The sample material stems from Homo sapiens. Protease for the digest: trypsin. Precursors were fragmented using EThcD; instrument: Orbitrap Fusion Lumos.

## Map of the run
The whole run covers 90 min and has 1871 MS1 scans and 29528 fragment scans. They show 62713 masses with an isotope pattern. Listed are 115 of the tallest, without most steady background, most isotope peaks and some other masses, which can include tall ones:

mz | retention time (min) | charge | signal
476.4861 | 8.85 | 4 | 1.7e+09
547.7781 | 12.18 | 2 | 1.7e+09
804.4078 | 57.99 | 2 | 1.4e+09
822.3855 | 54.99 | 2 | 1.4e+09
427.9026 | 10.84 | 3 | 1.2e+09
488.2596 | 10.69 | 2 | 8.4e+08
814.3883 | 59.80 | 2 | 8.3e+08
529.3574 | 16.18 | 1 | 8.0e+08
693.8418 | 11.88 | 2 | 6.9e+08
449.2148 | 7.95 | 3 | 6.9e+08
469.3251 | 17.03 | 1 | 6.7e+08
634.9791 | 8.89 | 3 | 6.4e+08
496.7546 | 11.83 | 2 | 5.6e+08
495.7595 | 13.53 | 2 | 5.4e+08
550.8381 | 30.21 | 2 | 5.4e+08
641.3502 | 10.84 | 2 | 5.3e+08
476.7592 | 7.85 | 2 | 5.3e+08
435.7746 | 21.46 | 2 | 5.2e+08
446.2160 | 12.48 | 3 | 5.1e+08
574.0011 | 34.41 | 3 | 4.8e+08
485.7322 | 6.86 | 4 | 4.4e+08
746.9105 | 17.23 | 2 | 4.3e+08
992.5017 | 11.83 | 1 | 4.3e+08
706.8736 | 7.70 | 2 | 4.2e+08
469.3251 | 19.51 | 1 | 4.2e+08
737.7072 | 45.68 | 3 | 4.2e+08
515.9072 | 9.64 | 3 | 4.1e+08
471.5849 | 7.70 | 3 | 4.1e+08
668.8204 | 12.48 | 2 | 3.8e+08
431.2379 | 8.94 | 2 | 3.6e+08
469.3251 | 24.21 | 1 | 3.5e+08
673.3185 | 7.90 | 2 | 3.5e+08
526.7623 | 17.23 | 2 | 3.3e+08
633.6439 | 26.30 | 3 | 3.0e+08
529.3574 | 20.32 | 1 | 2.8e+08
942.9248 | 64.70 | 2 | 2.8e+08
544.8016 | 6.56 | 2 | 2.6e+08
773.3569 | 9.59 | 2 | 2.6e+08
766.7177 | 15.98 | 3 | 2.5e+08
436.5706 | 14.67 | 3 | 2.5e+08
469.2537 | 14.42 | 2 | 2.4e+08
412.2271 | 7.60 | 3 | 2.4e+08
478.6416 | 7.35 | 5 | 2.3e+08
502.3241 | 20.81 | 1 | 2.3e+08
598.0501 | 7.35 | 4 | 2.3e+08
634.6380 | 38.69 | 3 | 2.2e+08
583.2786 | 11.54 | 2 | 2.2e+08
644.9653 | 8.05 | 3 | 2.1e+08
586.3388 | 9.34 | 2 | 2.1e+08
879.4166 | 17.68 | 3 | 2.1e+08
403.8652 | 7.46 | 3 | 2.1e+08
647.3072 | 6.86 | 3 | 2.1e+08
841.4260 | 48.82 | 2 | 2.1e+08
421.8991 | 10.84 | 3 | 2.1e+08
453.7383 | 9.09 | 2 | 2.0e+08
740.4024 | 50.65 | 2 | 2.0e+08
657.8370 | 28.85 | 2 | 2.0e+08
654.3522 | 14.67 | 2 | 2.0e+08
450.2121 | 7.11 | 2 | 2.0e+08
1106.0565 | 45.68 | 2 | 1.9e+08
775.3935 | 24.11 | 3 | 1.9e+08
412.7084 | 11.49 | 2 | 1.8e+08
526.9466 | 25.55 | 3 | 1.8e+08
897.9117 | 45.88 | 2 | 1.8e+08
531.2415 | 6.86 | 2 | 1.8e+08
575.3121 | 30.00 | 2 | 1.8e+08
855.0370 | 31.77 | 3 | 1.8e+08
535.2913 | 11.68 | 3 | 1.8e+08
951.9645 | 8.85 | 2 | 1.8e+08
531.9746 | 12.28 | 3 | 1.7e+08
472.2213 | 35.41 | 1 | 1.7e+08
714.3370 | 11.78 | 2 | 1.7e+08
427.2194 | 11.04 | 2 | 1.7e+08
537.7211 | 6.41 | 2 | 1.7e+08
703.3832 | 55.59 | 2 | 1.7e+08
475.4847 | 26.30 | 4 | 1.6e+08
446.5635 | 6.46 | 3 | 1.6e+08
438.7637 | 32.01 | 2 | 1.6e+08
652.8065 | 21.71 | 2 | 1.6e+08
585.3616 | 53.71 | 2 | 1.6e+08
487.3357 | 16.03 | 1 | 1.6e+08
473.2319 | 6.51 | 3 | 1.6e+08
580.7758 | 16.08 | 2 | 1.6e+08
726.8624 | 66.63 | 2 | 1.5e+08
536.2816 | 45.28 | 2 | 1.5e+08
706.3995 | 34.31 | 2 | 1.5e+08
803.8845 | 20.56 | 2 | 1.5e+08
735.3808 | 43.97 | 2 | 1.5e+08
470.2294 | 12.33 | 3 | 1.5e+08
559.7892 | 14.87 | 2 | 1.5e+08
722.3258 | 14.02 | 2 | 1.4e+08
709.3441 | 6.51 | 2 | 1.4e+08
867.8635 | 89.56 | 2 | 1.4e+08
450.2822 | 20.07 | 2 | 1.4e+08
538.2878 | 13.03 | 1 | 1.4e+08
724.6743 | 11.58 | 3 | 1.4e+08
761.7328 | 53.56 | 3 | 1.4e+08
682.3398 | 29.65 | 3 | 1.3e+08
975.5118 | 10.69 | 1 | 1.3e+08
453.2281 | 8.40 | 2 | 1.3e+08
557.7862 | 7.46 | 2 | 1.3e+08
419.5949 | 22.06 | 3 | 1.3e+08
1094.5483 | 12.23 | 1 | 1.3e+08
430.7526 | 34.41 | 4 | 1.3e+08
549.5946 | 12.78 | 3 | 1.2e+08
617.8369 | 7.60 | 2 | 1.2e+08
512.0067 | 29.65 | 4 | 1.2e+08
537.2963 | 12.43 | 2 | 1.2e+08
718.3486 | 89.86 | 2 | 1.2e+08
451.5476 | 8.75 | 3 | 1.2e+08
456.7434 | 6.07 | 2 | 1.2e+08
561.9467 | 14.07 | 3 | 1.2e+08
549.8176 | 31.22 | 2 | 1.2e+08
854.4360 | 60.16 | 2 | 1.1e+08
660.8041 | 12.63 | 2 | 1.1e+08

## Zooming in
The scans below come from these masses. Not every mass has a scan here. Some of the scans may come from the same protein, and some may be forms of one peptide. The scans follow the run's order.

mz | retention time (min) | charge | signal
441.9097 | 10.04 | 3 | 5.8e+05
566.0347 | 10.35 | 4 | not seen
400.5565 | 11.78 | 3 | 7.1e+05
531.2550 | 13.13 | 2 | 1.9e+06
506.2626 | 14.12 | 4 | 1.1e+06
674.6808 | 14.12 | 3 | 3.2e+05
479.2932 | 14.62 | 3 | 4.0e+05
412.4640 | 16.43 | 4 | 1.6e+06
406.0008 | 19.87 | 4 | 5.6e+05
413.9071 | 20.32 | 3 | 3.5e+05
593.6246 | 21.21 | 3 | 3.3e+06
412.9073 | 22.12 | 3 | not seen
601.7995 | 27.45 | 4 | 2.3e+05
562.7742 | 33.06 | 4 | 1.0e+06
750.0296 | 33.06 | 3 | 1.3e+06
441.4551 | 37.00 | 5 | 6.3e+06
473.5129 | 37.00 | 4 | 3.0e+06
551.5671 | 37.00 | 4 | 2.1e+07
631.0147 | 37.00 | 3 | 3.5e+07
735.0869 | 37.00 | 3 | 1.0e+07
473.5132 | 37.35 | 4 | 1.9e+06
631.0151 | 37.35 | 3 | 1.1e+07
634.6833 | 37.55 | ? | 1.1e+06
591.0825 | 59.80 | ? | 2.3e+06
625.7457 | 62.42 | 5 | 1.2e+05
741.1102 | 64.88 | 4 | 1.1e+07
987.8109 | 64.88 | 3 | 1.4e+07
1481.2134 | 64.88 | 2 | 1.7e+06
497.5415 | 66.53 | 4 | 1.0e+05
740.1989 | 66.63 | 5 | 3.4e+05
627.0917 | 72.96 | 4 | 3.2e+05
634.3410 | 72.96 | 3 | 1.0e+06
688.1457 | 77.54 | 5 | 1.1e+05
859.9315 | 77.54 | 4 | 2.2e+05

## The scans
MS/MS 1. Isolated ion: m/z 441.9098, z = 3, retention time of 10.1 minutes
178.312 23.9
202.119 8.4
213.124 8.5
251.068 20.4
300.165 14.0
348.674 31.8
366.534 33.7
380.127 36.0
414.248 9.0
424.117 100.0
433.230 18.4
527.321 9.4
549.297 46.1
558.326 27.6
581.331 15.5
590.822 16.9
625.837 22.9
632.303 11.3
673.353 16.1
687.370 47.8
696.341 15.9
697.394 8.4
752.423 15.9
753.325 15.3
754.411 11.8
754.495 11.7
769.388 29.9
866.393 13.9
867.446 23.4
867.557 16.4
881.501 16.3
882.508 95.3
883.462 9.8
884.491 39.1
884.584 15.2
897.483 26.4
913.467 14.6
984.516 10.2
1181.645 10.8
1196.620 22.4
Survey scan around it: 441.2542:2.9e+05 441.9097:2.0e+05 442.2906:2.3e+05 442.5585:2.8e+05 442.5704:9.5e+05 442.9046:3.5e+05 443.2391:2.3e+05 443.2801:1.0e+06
Peak identities: -
Assignment: no reliable match

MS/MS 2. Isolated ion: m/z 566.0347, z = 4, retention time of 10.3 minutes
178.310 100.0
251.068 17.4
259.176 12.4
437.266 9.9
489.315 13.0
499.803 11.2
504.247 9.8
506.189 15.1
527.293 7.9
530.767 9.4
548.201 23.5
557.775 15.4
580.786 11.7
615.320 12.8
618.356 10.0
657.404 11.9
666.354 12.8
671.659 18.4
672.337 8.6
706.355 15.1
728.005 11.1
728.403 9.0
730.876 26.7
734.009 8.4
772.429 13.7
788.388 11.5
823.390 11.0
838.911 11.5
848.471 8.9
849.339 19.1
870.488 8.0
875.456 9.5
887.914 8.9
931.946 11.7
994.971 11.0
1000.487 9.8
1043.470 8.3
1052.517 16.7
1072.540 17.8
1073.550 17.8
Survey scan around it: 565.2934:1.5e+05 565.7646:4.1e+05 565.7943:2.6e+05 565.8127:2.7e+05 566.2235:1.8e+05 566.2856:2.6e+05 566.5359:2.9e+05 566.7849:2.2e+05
Peak identities: 730.876 c12^2+, 1052.517 c18^2+, 489.315 c4, 666.354 c11^2+, 580.786 y10^2+, 931.946 c16^2+, 788.388 c13^2+, 838.911 c14^2+, 618.356 c5, 875.456 c7
Assignment: TRITEEQDKGREDTEGQIR
Match probability: 99%
Other possibilities: n/a
From: Protein AHNAK2 (AHNAK2, Q8IVF2)

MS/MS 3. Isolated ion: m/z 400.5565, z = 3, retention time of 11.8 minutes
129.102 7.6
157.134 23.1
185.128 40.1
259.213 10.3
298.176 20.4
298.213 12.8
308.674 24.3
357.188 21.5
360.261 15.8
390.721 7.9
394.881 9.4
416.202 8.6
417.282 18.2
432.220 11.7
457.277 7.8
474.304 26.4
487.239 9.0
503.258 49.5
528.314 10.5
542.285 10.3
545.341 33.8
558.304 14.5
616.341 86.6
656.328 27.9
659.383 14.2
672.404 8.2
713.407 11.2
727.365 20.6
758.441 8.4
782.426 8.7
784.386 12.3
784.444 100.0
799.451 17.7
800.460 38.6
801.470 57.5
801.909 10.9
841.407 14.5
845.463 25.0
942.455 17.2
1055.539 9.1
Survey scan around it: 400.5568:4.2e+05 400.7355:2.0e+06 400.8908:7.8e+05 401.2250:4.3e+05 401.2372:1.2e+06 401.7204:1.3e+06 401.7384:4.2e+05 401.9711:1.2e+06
Peak identities: 545.341 c6, 656.328 z5, 474.304 c5, 845.463 c8, 727.365 z6, 417.282 c4, 942.455 z9, 360.261 c3, 841.407 z8, 558.304 y4, 659.383 c7, 784.386 z7, 528.314 b6, 542.285 z4, 259.213 c2, 394.881 prec-17^3+, 1055.539 z10, 457.277 b5, 129.102 y1-18
Assignment: KLTGGANWQPK
Match probability: 99%
Other possibilities: n/a
From: Clathrin coat assembly protein AP180 (SNAP91, O60641)

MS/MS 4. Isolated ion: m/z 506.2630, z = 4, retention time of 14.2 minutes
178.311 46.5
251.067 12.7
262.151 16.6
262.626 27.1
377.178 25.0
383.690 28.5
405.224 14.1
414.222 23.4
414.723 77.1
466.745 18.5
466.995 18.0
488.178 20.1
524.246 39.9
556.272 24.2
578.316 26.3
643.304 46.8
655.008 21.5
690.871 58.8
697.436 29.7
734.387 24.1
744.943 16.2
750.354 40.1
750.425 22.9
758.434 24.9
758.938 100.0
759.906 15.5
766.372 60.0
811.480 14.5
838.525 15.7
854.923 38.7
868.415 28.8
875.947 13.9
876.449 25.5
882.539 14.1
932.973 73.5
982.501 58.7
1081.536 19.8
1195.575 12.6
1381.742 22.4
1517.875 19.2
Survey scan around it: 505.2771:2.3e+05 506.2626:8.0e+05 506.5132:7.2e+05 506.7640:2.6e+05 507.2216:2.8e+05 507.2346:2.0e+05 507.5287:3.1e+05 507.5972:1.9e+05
Peak identities: 932.973 c19^2+, 690.871 z13^2+, 643.304 c7, 524.246 b12-17^2+, 854.923 c18^2+, 868.415 c10, 578.316 z10^2+, 876.449 z17^2+ isotope, 556.272 c6, 734.387 z14^2+, 1381.742 z13+1, 1081.536 c12, 466.745 y18^4+, 466.995 y18^4+ isotope, 875.947 z17^2+, 1195.575 c13
Assignment: TGPDPASAPGRGNYGPPVRR
Match probability: 90%
Other possibilities: n/a
From: Rabphilin-3A (RPH3A, Q9Y2J0)

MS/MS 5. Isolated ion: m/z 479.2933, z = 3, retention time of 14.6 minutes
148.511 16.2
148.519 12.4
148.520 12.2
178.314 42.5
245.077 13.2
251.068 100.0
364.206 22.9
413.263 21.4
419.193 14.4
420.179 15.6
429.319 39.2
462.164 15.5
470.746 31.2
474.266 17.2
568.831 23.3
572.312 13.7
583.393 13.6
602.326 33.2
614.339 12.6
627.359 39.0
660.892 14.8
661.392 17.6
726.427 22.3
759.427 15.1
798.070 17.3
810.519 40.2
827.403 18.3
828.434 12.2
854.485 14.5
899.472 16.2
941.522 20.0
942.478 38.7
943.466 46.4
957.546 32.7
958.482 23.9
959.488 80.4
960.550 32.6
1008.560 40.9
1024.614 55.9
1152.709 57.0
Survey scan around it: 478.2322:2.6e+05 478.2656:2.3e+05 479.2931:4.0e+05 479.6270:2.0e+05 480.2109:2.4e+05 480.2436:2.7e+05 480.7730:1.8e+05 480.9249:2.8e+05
Peak identities: 1152.709 c11, 1024.614 c10, 1008.560 z10, 810.519 c8, 429.319 c4, 627.359 z6, 568.831 z11^2+, 726.427 z7, 413.263 z4, 661.392 z13^2+ isotope, 660.892 z13^2+, 854.485 z8, 583.393 c6
Assignment: VALKGPQVDVKGPK
Match probability: 99%
Other possibilities: n/a
From: Protein AHNAK2 (AHNAK2, Q8IVF2)

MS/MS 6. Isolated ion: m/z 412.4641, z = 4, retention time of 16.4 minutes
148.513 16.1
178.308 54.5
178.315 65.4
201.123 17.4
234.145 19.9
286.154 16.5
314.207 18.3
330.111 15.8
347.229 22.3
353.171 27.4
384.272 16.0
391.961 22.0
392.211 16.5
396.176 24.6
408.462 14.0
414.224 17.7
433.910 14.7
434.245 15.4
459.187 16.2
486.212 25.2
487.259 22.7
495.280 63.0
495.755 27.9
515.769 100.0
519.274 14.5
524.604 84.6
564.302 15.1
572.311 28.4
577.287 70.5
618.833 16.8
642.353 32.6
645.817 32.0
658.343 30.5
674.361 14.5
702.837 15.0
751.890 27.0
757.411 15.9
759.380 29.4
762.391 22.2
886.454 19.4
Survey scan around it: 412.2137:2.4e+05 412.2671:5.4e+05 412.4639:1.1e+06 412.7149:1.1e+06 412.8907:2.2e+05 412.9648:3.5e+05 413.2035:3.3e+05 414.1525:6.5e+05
Peak identities: 515.769 y9^2+, 577.287 c10^2+, 495.280 z4, 642.353 z11^2+, 645.817 c11^2+, 658.343 z5, 759.380 c13^2+, 572.311 y10^2+, 495.755 c9^2+, 486.212 b4-18, 487.259 y8^2+, 762.391 c7, 886.454 z7, 757.411 z6, 330.111 b3-18, 434.245 y11^3+ isotope, 564.302 z10^2+, 702.837 c12^2+, 433.910 y11^3+, 674.361 y5
Assignment: EAM[Oxidation]RIGAEVYHNLK
Match probability: 99%
Other possibilities: n/a
From: Alpha-enolase (ENO1, P06733)

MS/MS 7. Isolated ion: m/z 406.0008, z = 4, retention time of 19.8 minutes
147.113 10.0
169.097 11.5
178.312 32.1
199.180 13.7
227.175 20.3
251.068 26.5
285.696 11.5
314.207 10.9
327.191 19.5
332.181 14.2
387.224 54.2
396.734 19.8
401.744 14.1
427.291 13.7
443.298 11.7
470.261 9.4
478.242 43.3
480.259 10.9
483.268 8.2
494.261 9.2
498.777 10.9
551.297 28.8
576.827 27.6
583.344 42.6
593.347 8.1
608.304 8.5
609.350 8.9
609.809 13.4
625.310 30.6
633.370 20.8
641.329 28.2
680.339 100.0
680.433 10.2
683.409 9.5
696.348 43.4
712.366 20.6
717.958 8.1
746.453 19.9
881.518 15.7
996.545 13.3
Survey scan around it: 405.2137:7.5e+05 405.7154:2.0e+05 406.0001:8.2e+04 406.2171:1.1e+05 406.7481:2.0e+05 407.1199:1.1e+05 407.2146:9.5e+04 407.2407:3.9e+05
Peak identities: 576.827 c10^2+, 633.370 c11^2+, 746.453 c13^2+, 881.518 c8, 401.744 prec-17^4+, 996.545 c9, 443.298 c4, 498.777 c9^2+, 147.113 y1
Assignment: KSIPHITSDRLLIK
Match probability: 90%
Other possibilities: n/a
From: Dihydropyrimidinase-related protein 1 (CRMP1, Q14194)

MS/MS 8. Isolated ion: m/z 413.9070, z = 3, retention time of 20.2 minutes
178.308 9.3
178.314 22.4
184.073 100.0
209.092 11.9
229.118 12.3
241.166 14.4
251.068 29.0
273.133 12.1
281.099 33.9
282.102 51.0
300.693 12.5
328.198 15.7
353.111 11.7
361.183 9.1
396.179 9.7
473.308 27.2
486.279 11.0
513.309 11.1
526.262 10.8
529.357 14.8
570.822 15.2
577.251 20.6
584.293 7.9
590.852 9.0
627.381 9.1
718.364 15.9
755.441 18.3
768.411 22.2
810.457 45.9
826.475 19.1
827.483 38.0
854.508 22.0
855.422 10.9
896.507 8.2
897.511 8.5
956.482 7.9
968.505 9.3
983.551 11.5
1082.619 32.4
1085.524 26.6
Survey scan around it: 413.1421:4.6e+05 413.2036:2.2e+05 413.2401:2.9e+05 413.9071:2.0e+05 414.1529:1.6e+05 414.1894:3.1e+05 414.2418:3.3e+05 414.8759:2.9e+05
Peak identities: 1082.619 c10, 473.308 c4, 768.411 z7, 854.508 c8, 755.441 c7, 570.822 y10^2+, 983.551 c9, 486.279 z4, 627.381 c6, 897.511 z8+1, 896.507 z8
Assignment: VDLKGPQVEVR
Match probability: 99%
Other possibilities: n/a
From: Protein AHNAK2 (AHNAK2, Q8IVF2)

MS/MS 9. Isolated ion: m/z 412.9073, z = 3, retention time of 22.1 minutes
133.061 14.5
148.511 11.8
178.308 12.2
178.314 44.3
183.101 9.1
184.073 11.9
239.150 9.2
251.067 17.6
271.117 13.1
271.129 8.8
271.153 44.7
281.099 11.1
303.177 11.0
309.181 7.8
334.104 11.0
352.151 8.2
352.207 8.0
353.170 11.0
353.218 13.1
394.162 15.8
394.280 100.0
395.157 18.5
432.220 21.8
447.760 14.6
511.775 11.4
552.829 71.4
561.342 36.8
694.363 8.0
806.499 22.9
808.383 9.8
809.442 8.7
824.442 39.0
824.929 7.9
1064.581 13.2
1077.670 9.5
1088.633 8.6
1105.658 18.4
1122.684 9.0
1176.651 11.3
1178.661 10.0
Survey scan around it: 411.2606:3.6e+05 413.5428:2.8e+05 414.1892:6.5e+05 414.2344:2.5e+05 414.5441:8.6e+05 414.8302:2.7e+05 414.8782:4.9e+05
Peak identities: 552.829 b9^2+, 561.342 c9^2+, 806.499 z7, 432.220 c3, 447.760 b7^2+, 133.061 y1, 1064.581 z9, 303.177 c2
Assignment: REERPLIPIN
Match probability: 99%
Other possibilities: n/a
From: Protein FAM171B (FAM171B, Q6P995)

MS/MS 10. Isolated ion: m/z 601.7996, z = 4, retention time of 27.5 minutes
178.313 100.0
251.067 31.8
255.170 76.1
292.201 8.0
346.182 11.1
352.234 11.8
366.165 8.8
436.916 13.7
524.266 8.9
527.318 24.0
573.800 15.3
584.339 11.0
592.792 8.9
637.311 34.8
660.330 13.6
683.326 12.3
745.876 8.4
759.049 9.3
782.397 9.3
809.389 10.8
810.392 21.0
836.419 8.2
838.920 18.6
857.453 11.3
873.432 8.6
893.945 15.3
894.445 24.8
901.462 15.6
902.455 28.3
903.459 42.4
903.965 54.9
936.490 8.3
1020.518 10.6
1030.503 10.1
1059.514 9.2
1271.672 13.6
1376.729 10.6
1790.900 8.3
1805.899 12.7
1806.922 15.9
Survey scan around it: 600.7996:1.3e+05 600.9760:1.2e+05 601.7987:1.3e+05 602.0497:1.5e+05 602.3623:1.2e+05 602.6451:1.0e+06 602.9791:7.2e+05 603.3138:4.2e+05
Peak identities: 902.455 c7, 527.318 y5, 683.326 b18^3+, 346.182 c3, 809.389 z15^2+, 1030.503 z18^2+, 759.049 c20^3+
Assignment: RDGKWQNVHFHC[Carbamidomethyl]SGAPVAPLQ
Match probability: 90%
Other possibilities: n/a
From: Calcium/calmodulin-dependent protein kinase type II subunit beta (CAMK2B, Q13554)

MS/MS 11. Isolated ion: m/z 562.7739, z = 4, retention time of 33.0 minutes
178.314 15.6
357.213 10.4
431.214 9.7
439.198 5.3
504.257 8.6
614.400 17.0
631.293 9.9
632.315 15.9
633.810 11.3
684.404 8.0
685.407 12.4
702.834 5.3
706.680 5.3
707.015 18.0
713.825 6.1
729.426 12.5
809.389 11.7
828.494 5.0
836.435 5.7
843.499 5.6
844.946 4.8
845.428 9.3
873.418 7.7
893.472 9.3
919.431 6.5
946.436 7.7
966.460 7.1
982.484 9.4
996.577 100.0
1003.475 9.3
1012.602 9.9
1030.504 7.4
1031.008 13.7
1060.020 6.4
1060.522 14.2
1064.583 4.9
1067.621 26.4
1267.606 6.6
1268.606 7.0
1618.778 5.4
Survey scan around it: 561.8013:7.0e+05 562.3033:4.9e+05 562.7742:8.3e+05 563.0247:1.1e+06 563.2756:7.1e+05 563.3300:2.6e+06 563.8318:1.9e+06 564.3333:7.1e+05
Compared with scan 10, the neutral mass is about 156.10 Da lighter. Shared peaks include scan 10's z15^2+ and z18^2+. Moved by the same mass, divided by the ion's charge: scan 10's b18^3+ to 631.293 (b17^3+ here), c20^3+ to 707.015 (c19^3+ here).
Peak identities: 707.015 c19^3+, 632.315 c5, 1060.522 c19^2+ isotope, 1031.008 z18^2+ isotope, 809.389 z15^2+, 633.810 c10^2+, 357.213 y3, 631.293 b17^3+, 982.484 c8, 1003.475 c18^2+, 845.428 c7, 504.257 c4, 946.436 b17^2+, 873.418 z16^2+, 1030.504 z18^2+, 966.460 z17^2+, 1268.606 z12+1, 1267.606 z12, 919.431 c16^2+, 1060.020 c19^2+, 713.825 c11^2+, 1618.778 z15+1, 702.834 z13^2+
Assignment: DGKWQNVHFHC[Carbamidomethyl]SGAPVAPLQ
Match probability: 99%
Other possibilities: n/a
From: Calcium/calmodulin-dependent protein kinase type II subunit beta (CAMK2B, Q13554)

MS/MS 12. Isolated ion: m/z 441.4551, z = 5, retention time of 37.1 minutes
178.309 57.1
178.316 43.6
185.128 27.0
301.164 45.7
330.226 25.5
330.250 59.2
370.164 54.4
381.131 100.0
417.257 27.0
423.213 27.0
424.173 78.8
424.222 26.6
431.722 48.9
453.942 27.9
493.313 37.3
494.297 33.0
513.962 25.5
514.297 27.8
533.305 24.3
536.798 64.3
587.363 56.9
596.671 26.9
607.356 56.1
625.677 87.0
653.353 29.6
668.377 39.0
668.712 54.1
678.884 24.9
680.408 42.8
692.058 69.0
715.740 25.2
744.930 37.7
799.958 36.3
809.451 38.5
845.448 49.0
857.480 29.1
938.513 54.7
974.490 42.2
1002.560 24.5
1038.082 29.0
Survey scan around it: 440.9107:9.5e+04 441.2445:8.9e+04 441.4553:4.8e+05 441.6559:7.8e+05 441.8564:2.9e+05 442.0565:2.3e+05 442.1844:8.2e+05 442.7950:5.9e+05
Peak identities: 625.677 c16^3+, 692.058 c18^3+, 330.250 c3, 587.363 z6, 607.356 c5, 668.712 c17^3+ isotope, 845.448 z8, 680.408 c11^2+, 974.490 z9, 668.377 c17^3+, 809.451 c13^2+, 744.930 c12^2+, 493.313 c4, 857.480 b14^2+, 453.942 c11^3+, 185.128 b2, 417.257 z4, 596.671 c15^3+, 330.226 z3, 678.884 z12^2+, 533.305 z14^3+
Assignment: LAKYNQLLRIEEELGSKAK
Match probability: 99%
Other possibilities: n/a
From: Alpha-enolase (ENO1, P06733)

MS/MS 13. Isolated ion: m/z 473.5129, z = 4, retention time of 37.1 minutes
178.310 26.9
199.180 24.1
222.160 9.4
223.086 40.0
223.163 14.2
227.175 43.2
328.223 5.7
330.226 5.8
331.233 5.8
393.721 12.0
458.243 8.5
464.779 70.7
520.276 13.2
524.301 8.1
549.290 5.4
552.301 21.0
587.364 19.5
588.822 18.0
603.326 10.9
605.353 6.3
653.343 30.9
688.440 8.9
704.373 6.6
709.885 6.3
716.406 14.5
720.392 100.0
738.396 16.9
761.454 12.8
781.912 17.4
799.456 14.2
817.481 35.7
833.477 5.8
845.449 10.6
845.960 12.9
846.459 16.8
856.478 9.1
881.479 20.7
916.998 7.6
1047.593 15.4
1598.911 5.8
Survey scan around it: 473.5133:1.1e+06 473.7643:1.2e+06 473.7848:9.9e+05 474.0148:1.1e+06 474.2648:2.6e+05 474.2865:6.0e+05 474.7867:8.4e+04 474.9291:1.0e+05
Compared with scan 12, this peptide measures about 312.22 Da lighter. The peaks in common include scan 12's z3, z6 and z8. Shifted by that mass, divided by the ion's charge: scan 12's c11^2+ to 524.301 (c8^2+ here), c12^2+ to 588.822 (c9^2+ here), c13^2+ to 653.343 (c10^2+ here).
Peak identities: 653.343 c10^2+, 552.301 y10^2+, 881.479 c15^2+, 587.364 z6, 588.822 c9^2+, 781.912 c13^2+, 738.396 c12^2+, 846.459 z8+1, 1047.593 c8, 716.406 z7, 799.456 z14^2+, 845.960 c14^2+, 845.449 z8, 856.478 z15^2+, 524.301 c8^2+, 709.885 c11^2+, 1598.911 z14+1, 331.233 z3+1, 330.226 z3
Assignment: YNQLLRIEEELGSKAK
Match probability: 99%
Other possibilities: n/a
From: Alpha-enolase (ENO1, P06733)

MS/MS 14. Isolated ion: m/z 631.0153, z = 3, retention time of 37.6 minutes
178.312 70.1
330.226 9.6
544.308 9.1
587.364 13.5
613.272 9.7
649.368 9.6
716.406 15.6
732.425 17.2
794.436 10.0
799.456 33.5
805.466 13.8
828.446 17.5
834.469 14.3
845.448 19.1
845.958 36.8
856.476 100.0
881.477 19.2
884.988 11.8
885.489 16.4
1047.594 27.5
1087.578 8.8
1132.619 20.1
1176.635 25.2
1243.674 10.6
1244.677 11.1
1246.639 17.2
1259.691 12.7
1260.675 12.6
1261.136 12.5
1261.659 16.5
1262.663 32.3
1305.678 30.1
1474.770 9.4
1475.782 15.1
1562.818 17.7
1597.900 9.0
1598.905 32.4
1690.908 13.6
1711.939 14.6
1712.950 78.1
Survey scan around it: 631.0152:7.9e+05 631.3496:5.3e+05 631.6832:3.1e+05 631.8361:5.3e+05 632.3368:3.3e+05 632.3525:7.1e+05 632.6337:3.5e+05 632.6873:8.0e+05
The same neutral mass as scan 13, in a different charge state. Recurring here: scan 13's c14^2+, c15^2+, z3, z6, z7, z8, z14^2+ and z15^2+.
Peak identities: 856.476 z15^2+, 1712.950 z15+1, 845.958 c14^2+, 799.456 z14^2+, 1598.905 z14+1, 1305.678 c10, 1047.594 c8, 1176.635 c9, 881.477 c15^2+, 845.448 z8, 1562.818 c13, 828.446 b14-18^2+, 732.425 y7, 716.406 z7, 1475.782 c12, 1711.939 z15, 805.466 c6, 1690.908 c14, 587.364 z6, 1259.691 y11, 1244.677 z11+1, 1243.674 z11, 649.368 c5, 330.226 z3, 1474.770 c12-1, 1597.900 z14, 1087.578 z10
Assignment: YNQLLRIEEELGSKAK
Match probability: 99%
Other possibilities: n/a
From: Alpha-enolase (ENO1, P06733)

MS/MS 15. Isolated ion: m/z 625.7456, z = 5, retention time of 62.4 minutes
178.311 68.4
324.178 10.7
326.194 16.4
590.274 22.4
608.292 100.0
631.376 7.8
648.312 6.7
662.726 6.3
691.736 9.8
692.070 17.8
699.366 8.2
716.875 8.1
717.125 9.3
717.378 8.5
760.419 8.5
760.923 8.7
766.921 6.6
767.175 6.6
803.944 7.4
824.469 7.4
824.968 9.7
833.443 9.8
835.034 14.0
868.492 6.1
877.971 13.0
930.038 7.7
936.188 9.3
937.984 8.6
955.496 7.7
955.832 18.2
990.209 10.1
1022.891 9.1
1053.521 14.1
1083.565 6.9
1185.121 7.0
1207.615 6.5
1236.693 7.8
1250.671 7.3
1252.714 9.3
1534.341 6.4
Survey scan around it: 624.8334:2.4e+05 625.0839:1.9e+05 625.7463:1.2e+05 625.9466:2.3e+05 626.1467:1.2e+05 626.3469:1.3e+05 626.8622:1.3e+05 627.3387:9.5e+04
Peak identities: 692.070 c19^3+ isotope, 1053.521 z11, 691.736 c19^3+, 824.968 c15^2+ isotope, 760.923 c14^2+ isotope, 760.419 c14^2+, 699.366 z8, 824.469 c15^2+, 803.944 z16^2+, 648.312 c6, 1207.615 c11, 662.726 c18^3+
Assignment: TAMNVNDLFLAIAKKLPKSEPQNLGGAAGR
Match probability: 60%
Other possibilities: other 40%
From: Ras-related protein Rab-5B (RAB5B, P61020), if the peptide is right

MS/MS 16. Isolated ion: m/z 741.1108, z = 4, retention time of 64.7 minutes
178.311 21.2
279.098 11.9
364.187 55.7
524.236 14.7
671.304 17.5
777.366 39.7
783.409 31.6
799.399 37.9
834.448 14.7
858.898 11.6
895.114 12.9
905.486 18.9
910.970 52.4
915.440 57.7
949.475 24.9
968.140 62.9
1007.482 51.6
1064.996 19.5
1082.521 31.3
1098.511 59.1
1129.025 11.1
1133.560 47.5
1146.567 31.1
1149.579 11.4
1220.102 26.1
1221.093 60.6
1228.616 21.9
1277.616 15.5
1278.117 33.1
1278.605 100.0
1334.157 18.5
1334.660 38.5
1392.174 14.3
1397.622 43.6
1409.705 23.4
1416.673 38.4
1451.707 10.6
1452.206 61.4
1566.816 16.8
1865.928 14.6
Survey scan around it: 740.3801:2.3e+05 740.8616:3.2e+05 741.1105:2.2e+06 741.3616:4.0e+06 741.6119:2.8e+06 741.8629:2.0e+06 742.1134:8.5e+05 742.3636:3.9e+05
Peak identities: 1278.605 c22^2+, 1221.093 c21^2+, 1098.511 c9, 915.440 c15^2+, 364.187 a3, 1007.482 c17^2+, 1133.560 z10, 1397.622 c12, 777.366 c13^2+, 1334.660 z23^2+ isotope, 1416.673 c24^2+, 799.399 c6, 1278.117 z22^2+ isotope, 783.409 z13^2+, 1082.521 z19^2+, 1146.567 z20^2+, 1220.102 z21^2+, 949.475 z8, 1409.705 z12, 1064.996 c18^2+, 1334.157 z23^2+, 671.304 c5, 1566.816 z13+1, 1277.616 z22^2+, 524.236 c4, 834.448 z7, 1865.928 z16+1, 895.114 y23^3+, 279.098 b2, 858.898 c14^2+, 1149.579 y10, 1129.025 c19^2+
Assignment: YDLDFKSPDDPSRYISPDQLADLYK
Match probability: 99%
Other possibilities: n/a
From: Alpha-enolase (ENO1, P06733)

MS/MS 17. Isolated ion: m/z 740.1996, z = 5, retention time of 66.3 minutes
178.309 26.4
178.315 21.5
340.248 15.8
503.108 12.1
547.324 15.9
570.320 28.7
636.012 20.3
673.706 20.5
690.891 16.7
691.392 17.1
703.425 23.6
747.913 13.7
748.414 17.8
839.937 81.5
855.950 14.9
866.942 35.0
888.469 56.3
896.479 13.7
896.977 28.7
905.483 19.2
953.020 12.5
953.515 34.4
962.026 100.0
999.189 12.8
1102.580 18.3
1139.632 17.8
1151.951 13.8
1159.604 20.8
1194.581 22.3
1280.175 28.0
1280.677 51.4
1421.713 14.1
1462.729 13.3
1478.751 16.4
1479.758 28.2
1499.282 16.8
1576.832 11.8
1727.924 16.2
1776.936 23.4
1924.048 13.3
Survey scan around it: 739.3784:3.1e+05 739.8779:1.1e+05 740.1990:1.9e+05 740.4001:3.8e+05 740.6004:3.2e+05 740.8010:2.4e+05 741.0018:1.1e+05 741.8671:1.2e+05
Peak identities: 962.026 c18^2+, 839.937 y17^2+, 888.469 z18^2+, 1280.677 z26^2+ isotope, 953.515 b18^2+, 896.977 b17^2+, 570.320 c10^2+, 1280.175 z26^2+, 703.425 c6, 1776.936 z18+1, 1159.604 z23^2+, 673.706 b19^3+, 636.012 b18^3+, 905.483 c17^2+, 1102.580 z22^2+, 748.414 c14^2+ isotope, 1139.632 c10, 691.392 c13^2+ isotope, 690.891 c13^2+, 547.324 c5, 855.950 c16^2+, 1151.951 c34^3+, 747.913 c14^2+, 896.479 y18^2+, 999.189 z30^3+, 953.020 y19^2+
Assignment: GVPLYRHIADLAGNSEVILPVPAFNVINGGSHAGNK
Match probability: 90%
Other possibilities: n/a
From: Alpha-enolase (ENO1, P06733)

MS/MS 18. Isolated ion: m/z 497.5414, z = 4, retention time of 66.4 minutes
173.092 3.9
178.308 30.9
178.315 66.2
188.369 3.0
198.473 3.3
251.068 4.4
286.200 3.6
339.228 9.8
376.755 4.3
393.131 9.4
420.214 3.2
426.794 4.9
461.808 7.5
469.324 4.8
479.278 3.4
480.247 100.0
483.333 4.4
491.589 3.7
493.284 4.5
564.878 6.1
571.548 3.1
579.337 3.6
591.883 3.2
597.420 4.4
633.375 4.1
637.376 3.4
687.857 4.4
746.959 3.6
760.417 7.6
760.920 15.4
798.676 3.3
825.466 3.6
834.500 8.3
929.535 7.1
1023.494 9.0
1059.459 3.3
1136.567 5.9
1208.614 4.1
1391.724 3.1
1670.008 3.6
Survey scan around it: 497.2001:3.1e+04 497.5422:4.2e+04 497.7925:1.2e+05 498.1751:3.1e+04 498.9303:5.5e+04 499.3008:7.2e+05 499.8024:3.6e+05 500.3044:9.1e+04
Peak identities: 1023.494 c9, 834.500 z15^2+, 760.417 c14^2+, 929.535 c17^2+, 564.878 y10^2+, 1136.567 c10, 426.794 z8^2+, 469.324 z4, 493.284 prec-17^4+, 483.333 z9^2+, 597.420 z5, 173.092 b2, 1391.724 c13
Assignment: TAMNVNDLFLAIAKKLPK
Match probability: 90%
Other possibilities: n/a
From: Ras-related protein Rab-5B (RAB5B, P61020)

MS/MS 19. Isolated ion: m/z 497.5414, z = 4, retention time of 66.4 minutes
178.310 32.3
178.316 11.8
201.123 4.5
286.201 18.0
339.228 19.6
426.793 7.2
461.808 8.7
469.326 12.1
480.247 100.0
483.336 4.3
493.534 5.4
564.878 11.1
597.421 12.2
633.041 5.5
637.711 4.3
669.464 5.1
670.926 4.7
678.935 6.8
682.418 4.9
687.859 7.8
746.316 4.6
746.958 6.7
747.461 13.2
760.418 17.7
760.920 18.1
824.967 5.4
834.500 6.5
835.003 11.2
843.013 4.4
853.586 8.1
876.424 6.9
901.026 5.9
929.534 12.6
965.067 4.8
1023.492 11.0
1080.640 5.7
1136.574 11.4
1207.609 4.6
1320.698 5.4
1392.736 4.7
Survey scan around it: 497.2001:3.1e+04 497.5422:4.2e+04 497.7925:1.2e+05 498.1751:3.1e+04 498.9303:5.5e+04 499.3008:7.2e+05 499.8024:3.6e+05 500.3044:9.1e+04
The same precursor as scan 18 and at about the same time. The peaks in common include that scan's c14^2+, c17^2+, y10^2+, z4, z5, z8^2+, z9^2+ and z15^2+.
Peak identities: 760.920 c14^2+ isotope, 760.418 c14^2+, 929.534 c17^2+, 597.421 z5, 469.326 z4, 1136.574 c10, 835.003 z15^2+ isotope, 564.878 y10^2+, 1023.492 c9, 853.586 z8+1, 426.793 z8^2+, 876.424 c8, 678.935 y12^2+, 834.500 z15^2+, 1320.698 c12, 669.464 z6+1, 670.926 z12^2+, 746.316 b7, 1207.609 c11, 483.336 z9^2+
Assignment: TAMNVNDLFLAIAKKLPK
Match probability: 99%
Other possibilities: n/a
From: Ras-related protein Rab-5B (RAB5B, P61020)

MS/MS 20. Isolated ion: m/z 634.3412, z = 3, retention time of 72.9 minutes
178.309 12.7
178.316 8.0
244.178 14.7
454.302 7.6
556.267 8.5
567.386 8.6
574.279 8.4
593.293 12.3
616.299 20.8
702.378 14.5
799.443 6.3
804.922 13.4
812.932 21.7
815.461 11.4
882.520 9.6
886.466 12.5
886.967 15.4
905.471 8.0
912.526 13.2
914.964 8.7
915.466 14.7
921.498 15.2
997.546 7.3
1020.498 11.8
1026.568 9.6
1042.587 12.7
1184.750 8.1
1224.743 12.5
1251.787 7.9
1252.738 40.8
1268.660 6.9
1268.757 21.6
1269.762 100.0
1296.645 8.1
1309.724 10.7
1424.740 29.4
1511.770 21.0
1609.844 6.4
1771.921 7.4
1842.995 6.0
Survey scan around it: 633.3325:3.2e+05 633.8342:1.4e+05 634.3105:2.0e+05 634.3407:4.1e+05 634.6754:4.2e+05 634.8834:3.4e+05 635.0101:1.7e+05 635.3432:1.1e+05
Peak identities: 1424.740 c12, 812.932 y14^2+, 1511.770 c13, 886.967 c15^2+ isotope, 244.178 z2, 804.922 z14^2+, 886.466 c15^2+, 593.293 c5, 1020.498 c9, 1309.724 z11, 882.520 z7, 1296.645 c11, 905.471 c8, 1771.921 c15, 997.546 z8, 1609.844 z14+1
Assignment: YISPDQLADLYKSFIK
Match probability: 99%
Other possibilities: n/a
From: Alpha-enolase (ENO1, P06733)

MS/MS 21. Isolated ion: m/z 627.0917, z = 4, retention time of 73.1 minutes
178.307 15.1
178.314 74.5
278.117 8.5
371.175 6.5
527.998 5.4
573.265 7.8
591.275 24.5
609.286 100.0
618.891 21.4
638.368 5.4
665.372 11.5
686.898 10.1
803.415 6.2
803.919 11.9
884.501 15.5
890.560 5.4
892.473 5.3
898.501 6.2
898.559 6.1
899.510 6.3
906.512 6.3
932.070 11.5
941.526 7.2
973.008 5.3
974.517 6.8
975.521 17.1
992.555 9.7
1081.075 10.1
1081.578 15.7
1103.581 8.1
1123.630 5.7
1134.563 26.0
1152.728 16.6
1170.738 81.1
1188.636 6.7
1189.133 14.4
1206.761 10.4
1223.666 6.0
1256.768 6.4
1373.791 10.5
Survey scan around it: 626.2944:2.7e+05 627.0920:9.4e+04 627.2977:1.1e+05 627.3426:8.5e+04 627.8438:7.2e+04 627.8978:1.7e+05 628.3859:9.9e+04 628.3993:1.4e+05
Peak identities: 1134.563 c12, 1081.578 z22^2+ isotope, 1189.133 c25^2+ isotope, 1373.791 z14+1, 686.898 z14^2+, 1081.075 z22^2+, 1188.636 c25^2+, 638.368 y13^2+
Assignment: ALGSDLDSSLASLVGNLGISGTTTKK
Match probability: 60%
Other possibilities: other 40%
From: Clathrin coat assembly protein AP180 (SNAP91, O60641), if the peptide is right

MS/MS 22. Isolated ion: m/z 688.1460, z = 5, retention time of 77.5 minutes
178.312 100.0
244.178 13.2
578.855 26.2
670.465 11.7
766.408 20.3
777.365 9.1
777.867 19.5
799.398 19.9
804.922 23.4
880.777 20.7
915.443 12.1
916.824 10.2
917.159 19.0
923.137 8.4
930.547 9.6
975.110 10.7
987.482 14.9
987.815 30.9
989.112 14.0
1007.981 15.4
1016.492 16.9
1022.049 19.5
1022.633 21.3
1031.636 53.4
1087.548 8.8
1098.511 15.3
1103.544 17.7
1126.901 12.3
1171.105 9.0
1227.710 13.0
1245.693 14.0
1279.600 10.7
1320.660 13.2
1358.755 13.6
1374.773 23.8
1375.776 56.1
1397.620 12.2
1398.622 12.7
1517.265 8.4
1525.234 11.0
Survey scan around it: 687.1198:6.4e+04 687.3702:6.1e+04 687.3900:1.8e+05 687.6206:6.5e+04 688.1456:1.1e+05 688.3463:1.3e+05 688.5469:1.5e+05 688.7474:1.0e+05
Against scan 16, the neutral mass is about 475.28 Da heavier. Recurring here: that scan's c6, c9, c12, c13^2+ and c15^2+.
Peak identities: 987.815 c25^3+ isotope, 804.922 z14^2+, 799.398 c6, 1016.492 c26^3+, 1098.511 c9, 987.482 c25^3+, 244.178 z2, 1398.622 c12 isotope, 1397.620 c12, 915.443 c15^2+, 777.365 c13^2+, 923.137 z24^3+
Assignment: YDLDFKSPDDPSRYISPDQLADLYKSFIK
Match probability: 90%
Other possibilities: n/a
From: Alpha-enolase (ENO1, P06733)

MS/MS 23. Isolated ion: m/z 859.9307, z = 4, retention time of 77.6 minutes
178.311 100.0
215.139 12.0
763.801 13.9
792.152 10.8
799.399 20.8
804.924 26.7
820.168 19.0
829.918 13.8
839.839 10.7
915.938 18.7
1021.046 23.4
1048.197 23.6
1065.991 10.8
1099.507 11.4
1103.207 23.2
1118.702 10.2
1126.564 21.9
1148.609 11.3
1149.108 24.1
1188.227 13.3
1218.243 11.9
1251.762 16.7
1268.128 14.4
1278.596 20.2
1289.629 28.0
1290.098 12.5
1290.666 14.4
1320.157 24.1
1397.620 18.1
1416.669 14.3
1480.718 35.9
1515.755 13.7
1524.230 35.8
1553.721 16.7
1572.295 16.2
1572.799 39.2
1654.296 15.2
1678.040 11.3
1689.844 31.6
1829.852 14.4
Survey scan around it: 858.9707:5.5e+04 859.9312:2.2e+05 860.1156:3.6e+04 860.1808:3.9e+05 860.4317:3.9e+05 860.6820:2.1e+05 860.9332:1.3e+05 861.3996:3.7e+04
Same neutral mass as scan 22, at another charge and at about the same time. Shared peaks include scan 22's c6, c12 and z14^2+.
Peak identities: 1480.718 c25^2+, 1524.230 c26^2+, 804.924 z14^2+, 1320.157 z23^2+, 1048.197 z27^3+, 1021.046 z17^2+, 1103.207 c28^3+, 799.399 c6, 1278.596 c22^2+, 1397.620 c12, 1553.721 c13, 1654.296 c28^2+, 1829.852 c15, 1416.669 c24^2+
Assignment: YDLDFKSPDDPSRYISPDQLADLYKSFIK
Match probability: 90%
Other possibilities: n/a
From: Alpha-enolase (ENO1, P06733)

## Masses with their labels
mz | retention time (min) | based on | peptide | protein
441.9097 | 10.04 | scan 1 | unassigned | -
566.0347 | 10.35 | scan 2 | TRITEEQDKGREDTEGQIR | AHNAK2
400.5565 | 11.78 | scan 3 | KLTGGANWQPK | SNAP91
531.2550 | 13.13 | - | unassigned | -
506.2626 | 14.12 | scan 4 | TGPDPASAPGRGNYGPPVRR | RPH3A
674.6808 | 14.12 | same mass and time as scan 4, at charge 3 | TGPDPASAPGRGNYGPPVRR | RPH3A
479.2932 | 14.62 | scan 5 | VALKGPQVDVKGPK | AHNAK2
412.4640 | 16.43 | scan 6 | EAM[Oxidation]RIGAEVYHNLK | ENO1
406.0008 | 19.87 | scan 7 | KSIPHITSDRLLIK | CRMP1
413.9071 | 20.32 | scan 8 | VDLKGPQVEVR | AHNAK2
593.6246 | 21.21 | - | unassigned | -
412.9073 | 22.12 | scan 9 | REERPLIPIN | FAM171B
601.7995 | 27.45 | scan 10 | RDGKWQNVHFHC[Carbamidomethyl]SGAPVAPLQ | CAMK2B
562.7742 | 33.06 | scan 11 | DGKWQNVHFHC[Carbamidomethyl]SGAPVAPLQ | CAMK2B
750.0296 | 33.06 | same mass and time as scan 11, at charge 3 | DGKWQNVHFHC[Carbamidomethyl]SGAPVAPLQ | CAMK2B
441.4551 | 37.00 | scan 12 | LAKYNQLLRIEEELGSKAK | ENO1
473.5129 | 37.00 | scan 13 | YNQLLRIEEELGSKAK | ENO1
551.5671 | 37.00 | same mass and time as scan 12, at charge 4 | LAKYNQLLRIEEELGSKAK | ENO1
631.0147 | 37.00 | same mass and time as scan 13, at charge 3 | YNQLLRIEEELGSKAK | ENO1
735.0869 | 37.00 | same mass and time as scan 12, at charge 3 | LAKYNQLLRIEEELGSKAK | ENO1
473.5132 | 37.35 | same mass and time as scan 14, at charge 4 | YNQLLRIEEELGSKAK | ENO1
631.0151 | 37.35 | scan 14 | YNQLLRIEEELGSKAK | ENO1
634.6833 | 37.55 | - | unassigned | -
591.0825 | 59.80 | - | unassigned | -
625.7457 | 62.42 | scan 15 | TAMNVNDLFLAIAKKLPKSEPQNLGGAAGR (uncertain) | RAB5B, if the peptide is right
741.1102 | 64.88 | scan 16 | YDLDFKSPDDPSRYISPDQLADLYK | ENO1
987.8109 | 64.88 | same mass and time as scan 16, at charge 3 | YDLDFKSPDDPSRYISPDQLADLYK | ENO1
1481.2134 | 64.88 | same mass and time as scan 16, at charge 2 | YDLDFKSPDDPSRYISPDQLADLYK | ENO1
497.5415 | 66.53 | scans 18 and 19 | TAMNVNDLFLAIAKKLPK | RAB5B
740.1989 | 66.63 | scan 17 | GVPLYRHIADLAGNSEVILPVPAFNVINGGSHAGNK | ENO1
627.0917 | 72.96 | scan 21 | ALGSDLDSSLASLVGNLGISGTTTKK (uncertain) | SNAP91, if the peptide is right
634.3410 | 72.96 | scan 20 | YISPDQLADLYKSFIK | ENO1
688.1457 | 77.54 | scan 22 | YDLDFKSPDDPSRYISPDQLADLYKSFIK | ENO1
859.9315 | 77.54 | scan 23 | YDLDFKSPDDPSRYISPDQLADLYKSFIK | ENO1

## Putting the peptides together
- Scans 2, 5 and 8: 3 peptides of Protein AHNAK2 (AHNAK2, Q8IVF2). These scans cover residues 563-581, 1094-1107 and 1259-1269 of its 5795 residues.
- Scans 6, 12, 13, 14, 16, 17, 20, 22 and 23: 7 peptides of Alpha-enolase (ENO1, P06733). These scans cover residues 127-162, 180-193, 257-285 and 404-422 of its 434 residues.
- Scans 10 and 11: 2 peptides of Calcium/calmodulin-dependent protein kinase type II subunit beta (CAMK2B, Q13554). These scans cover residues 646-666 of its 666 residues.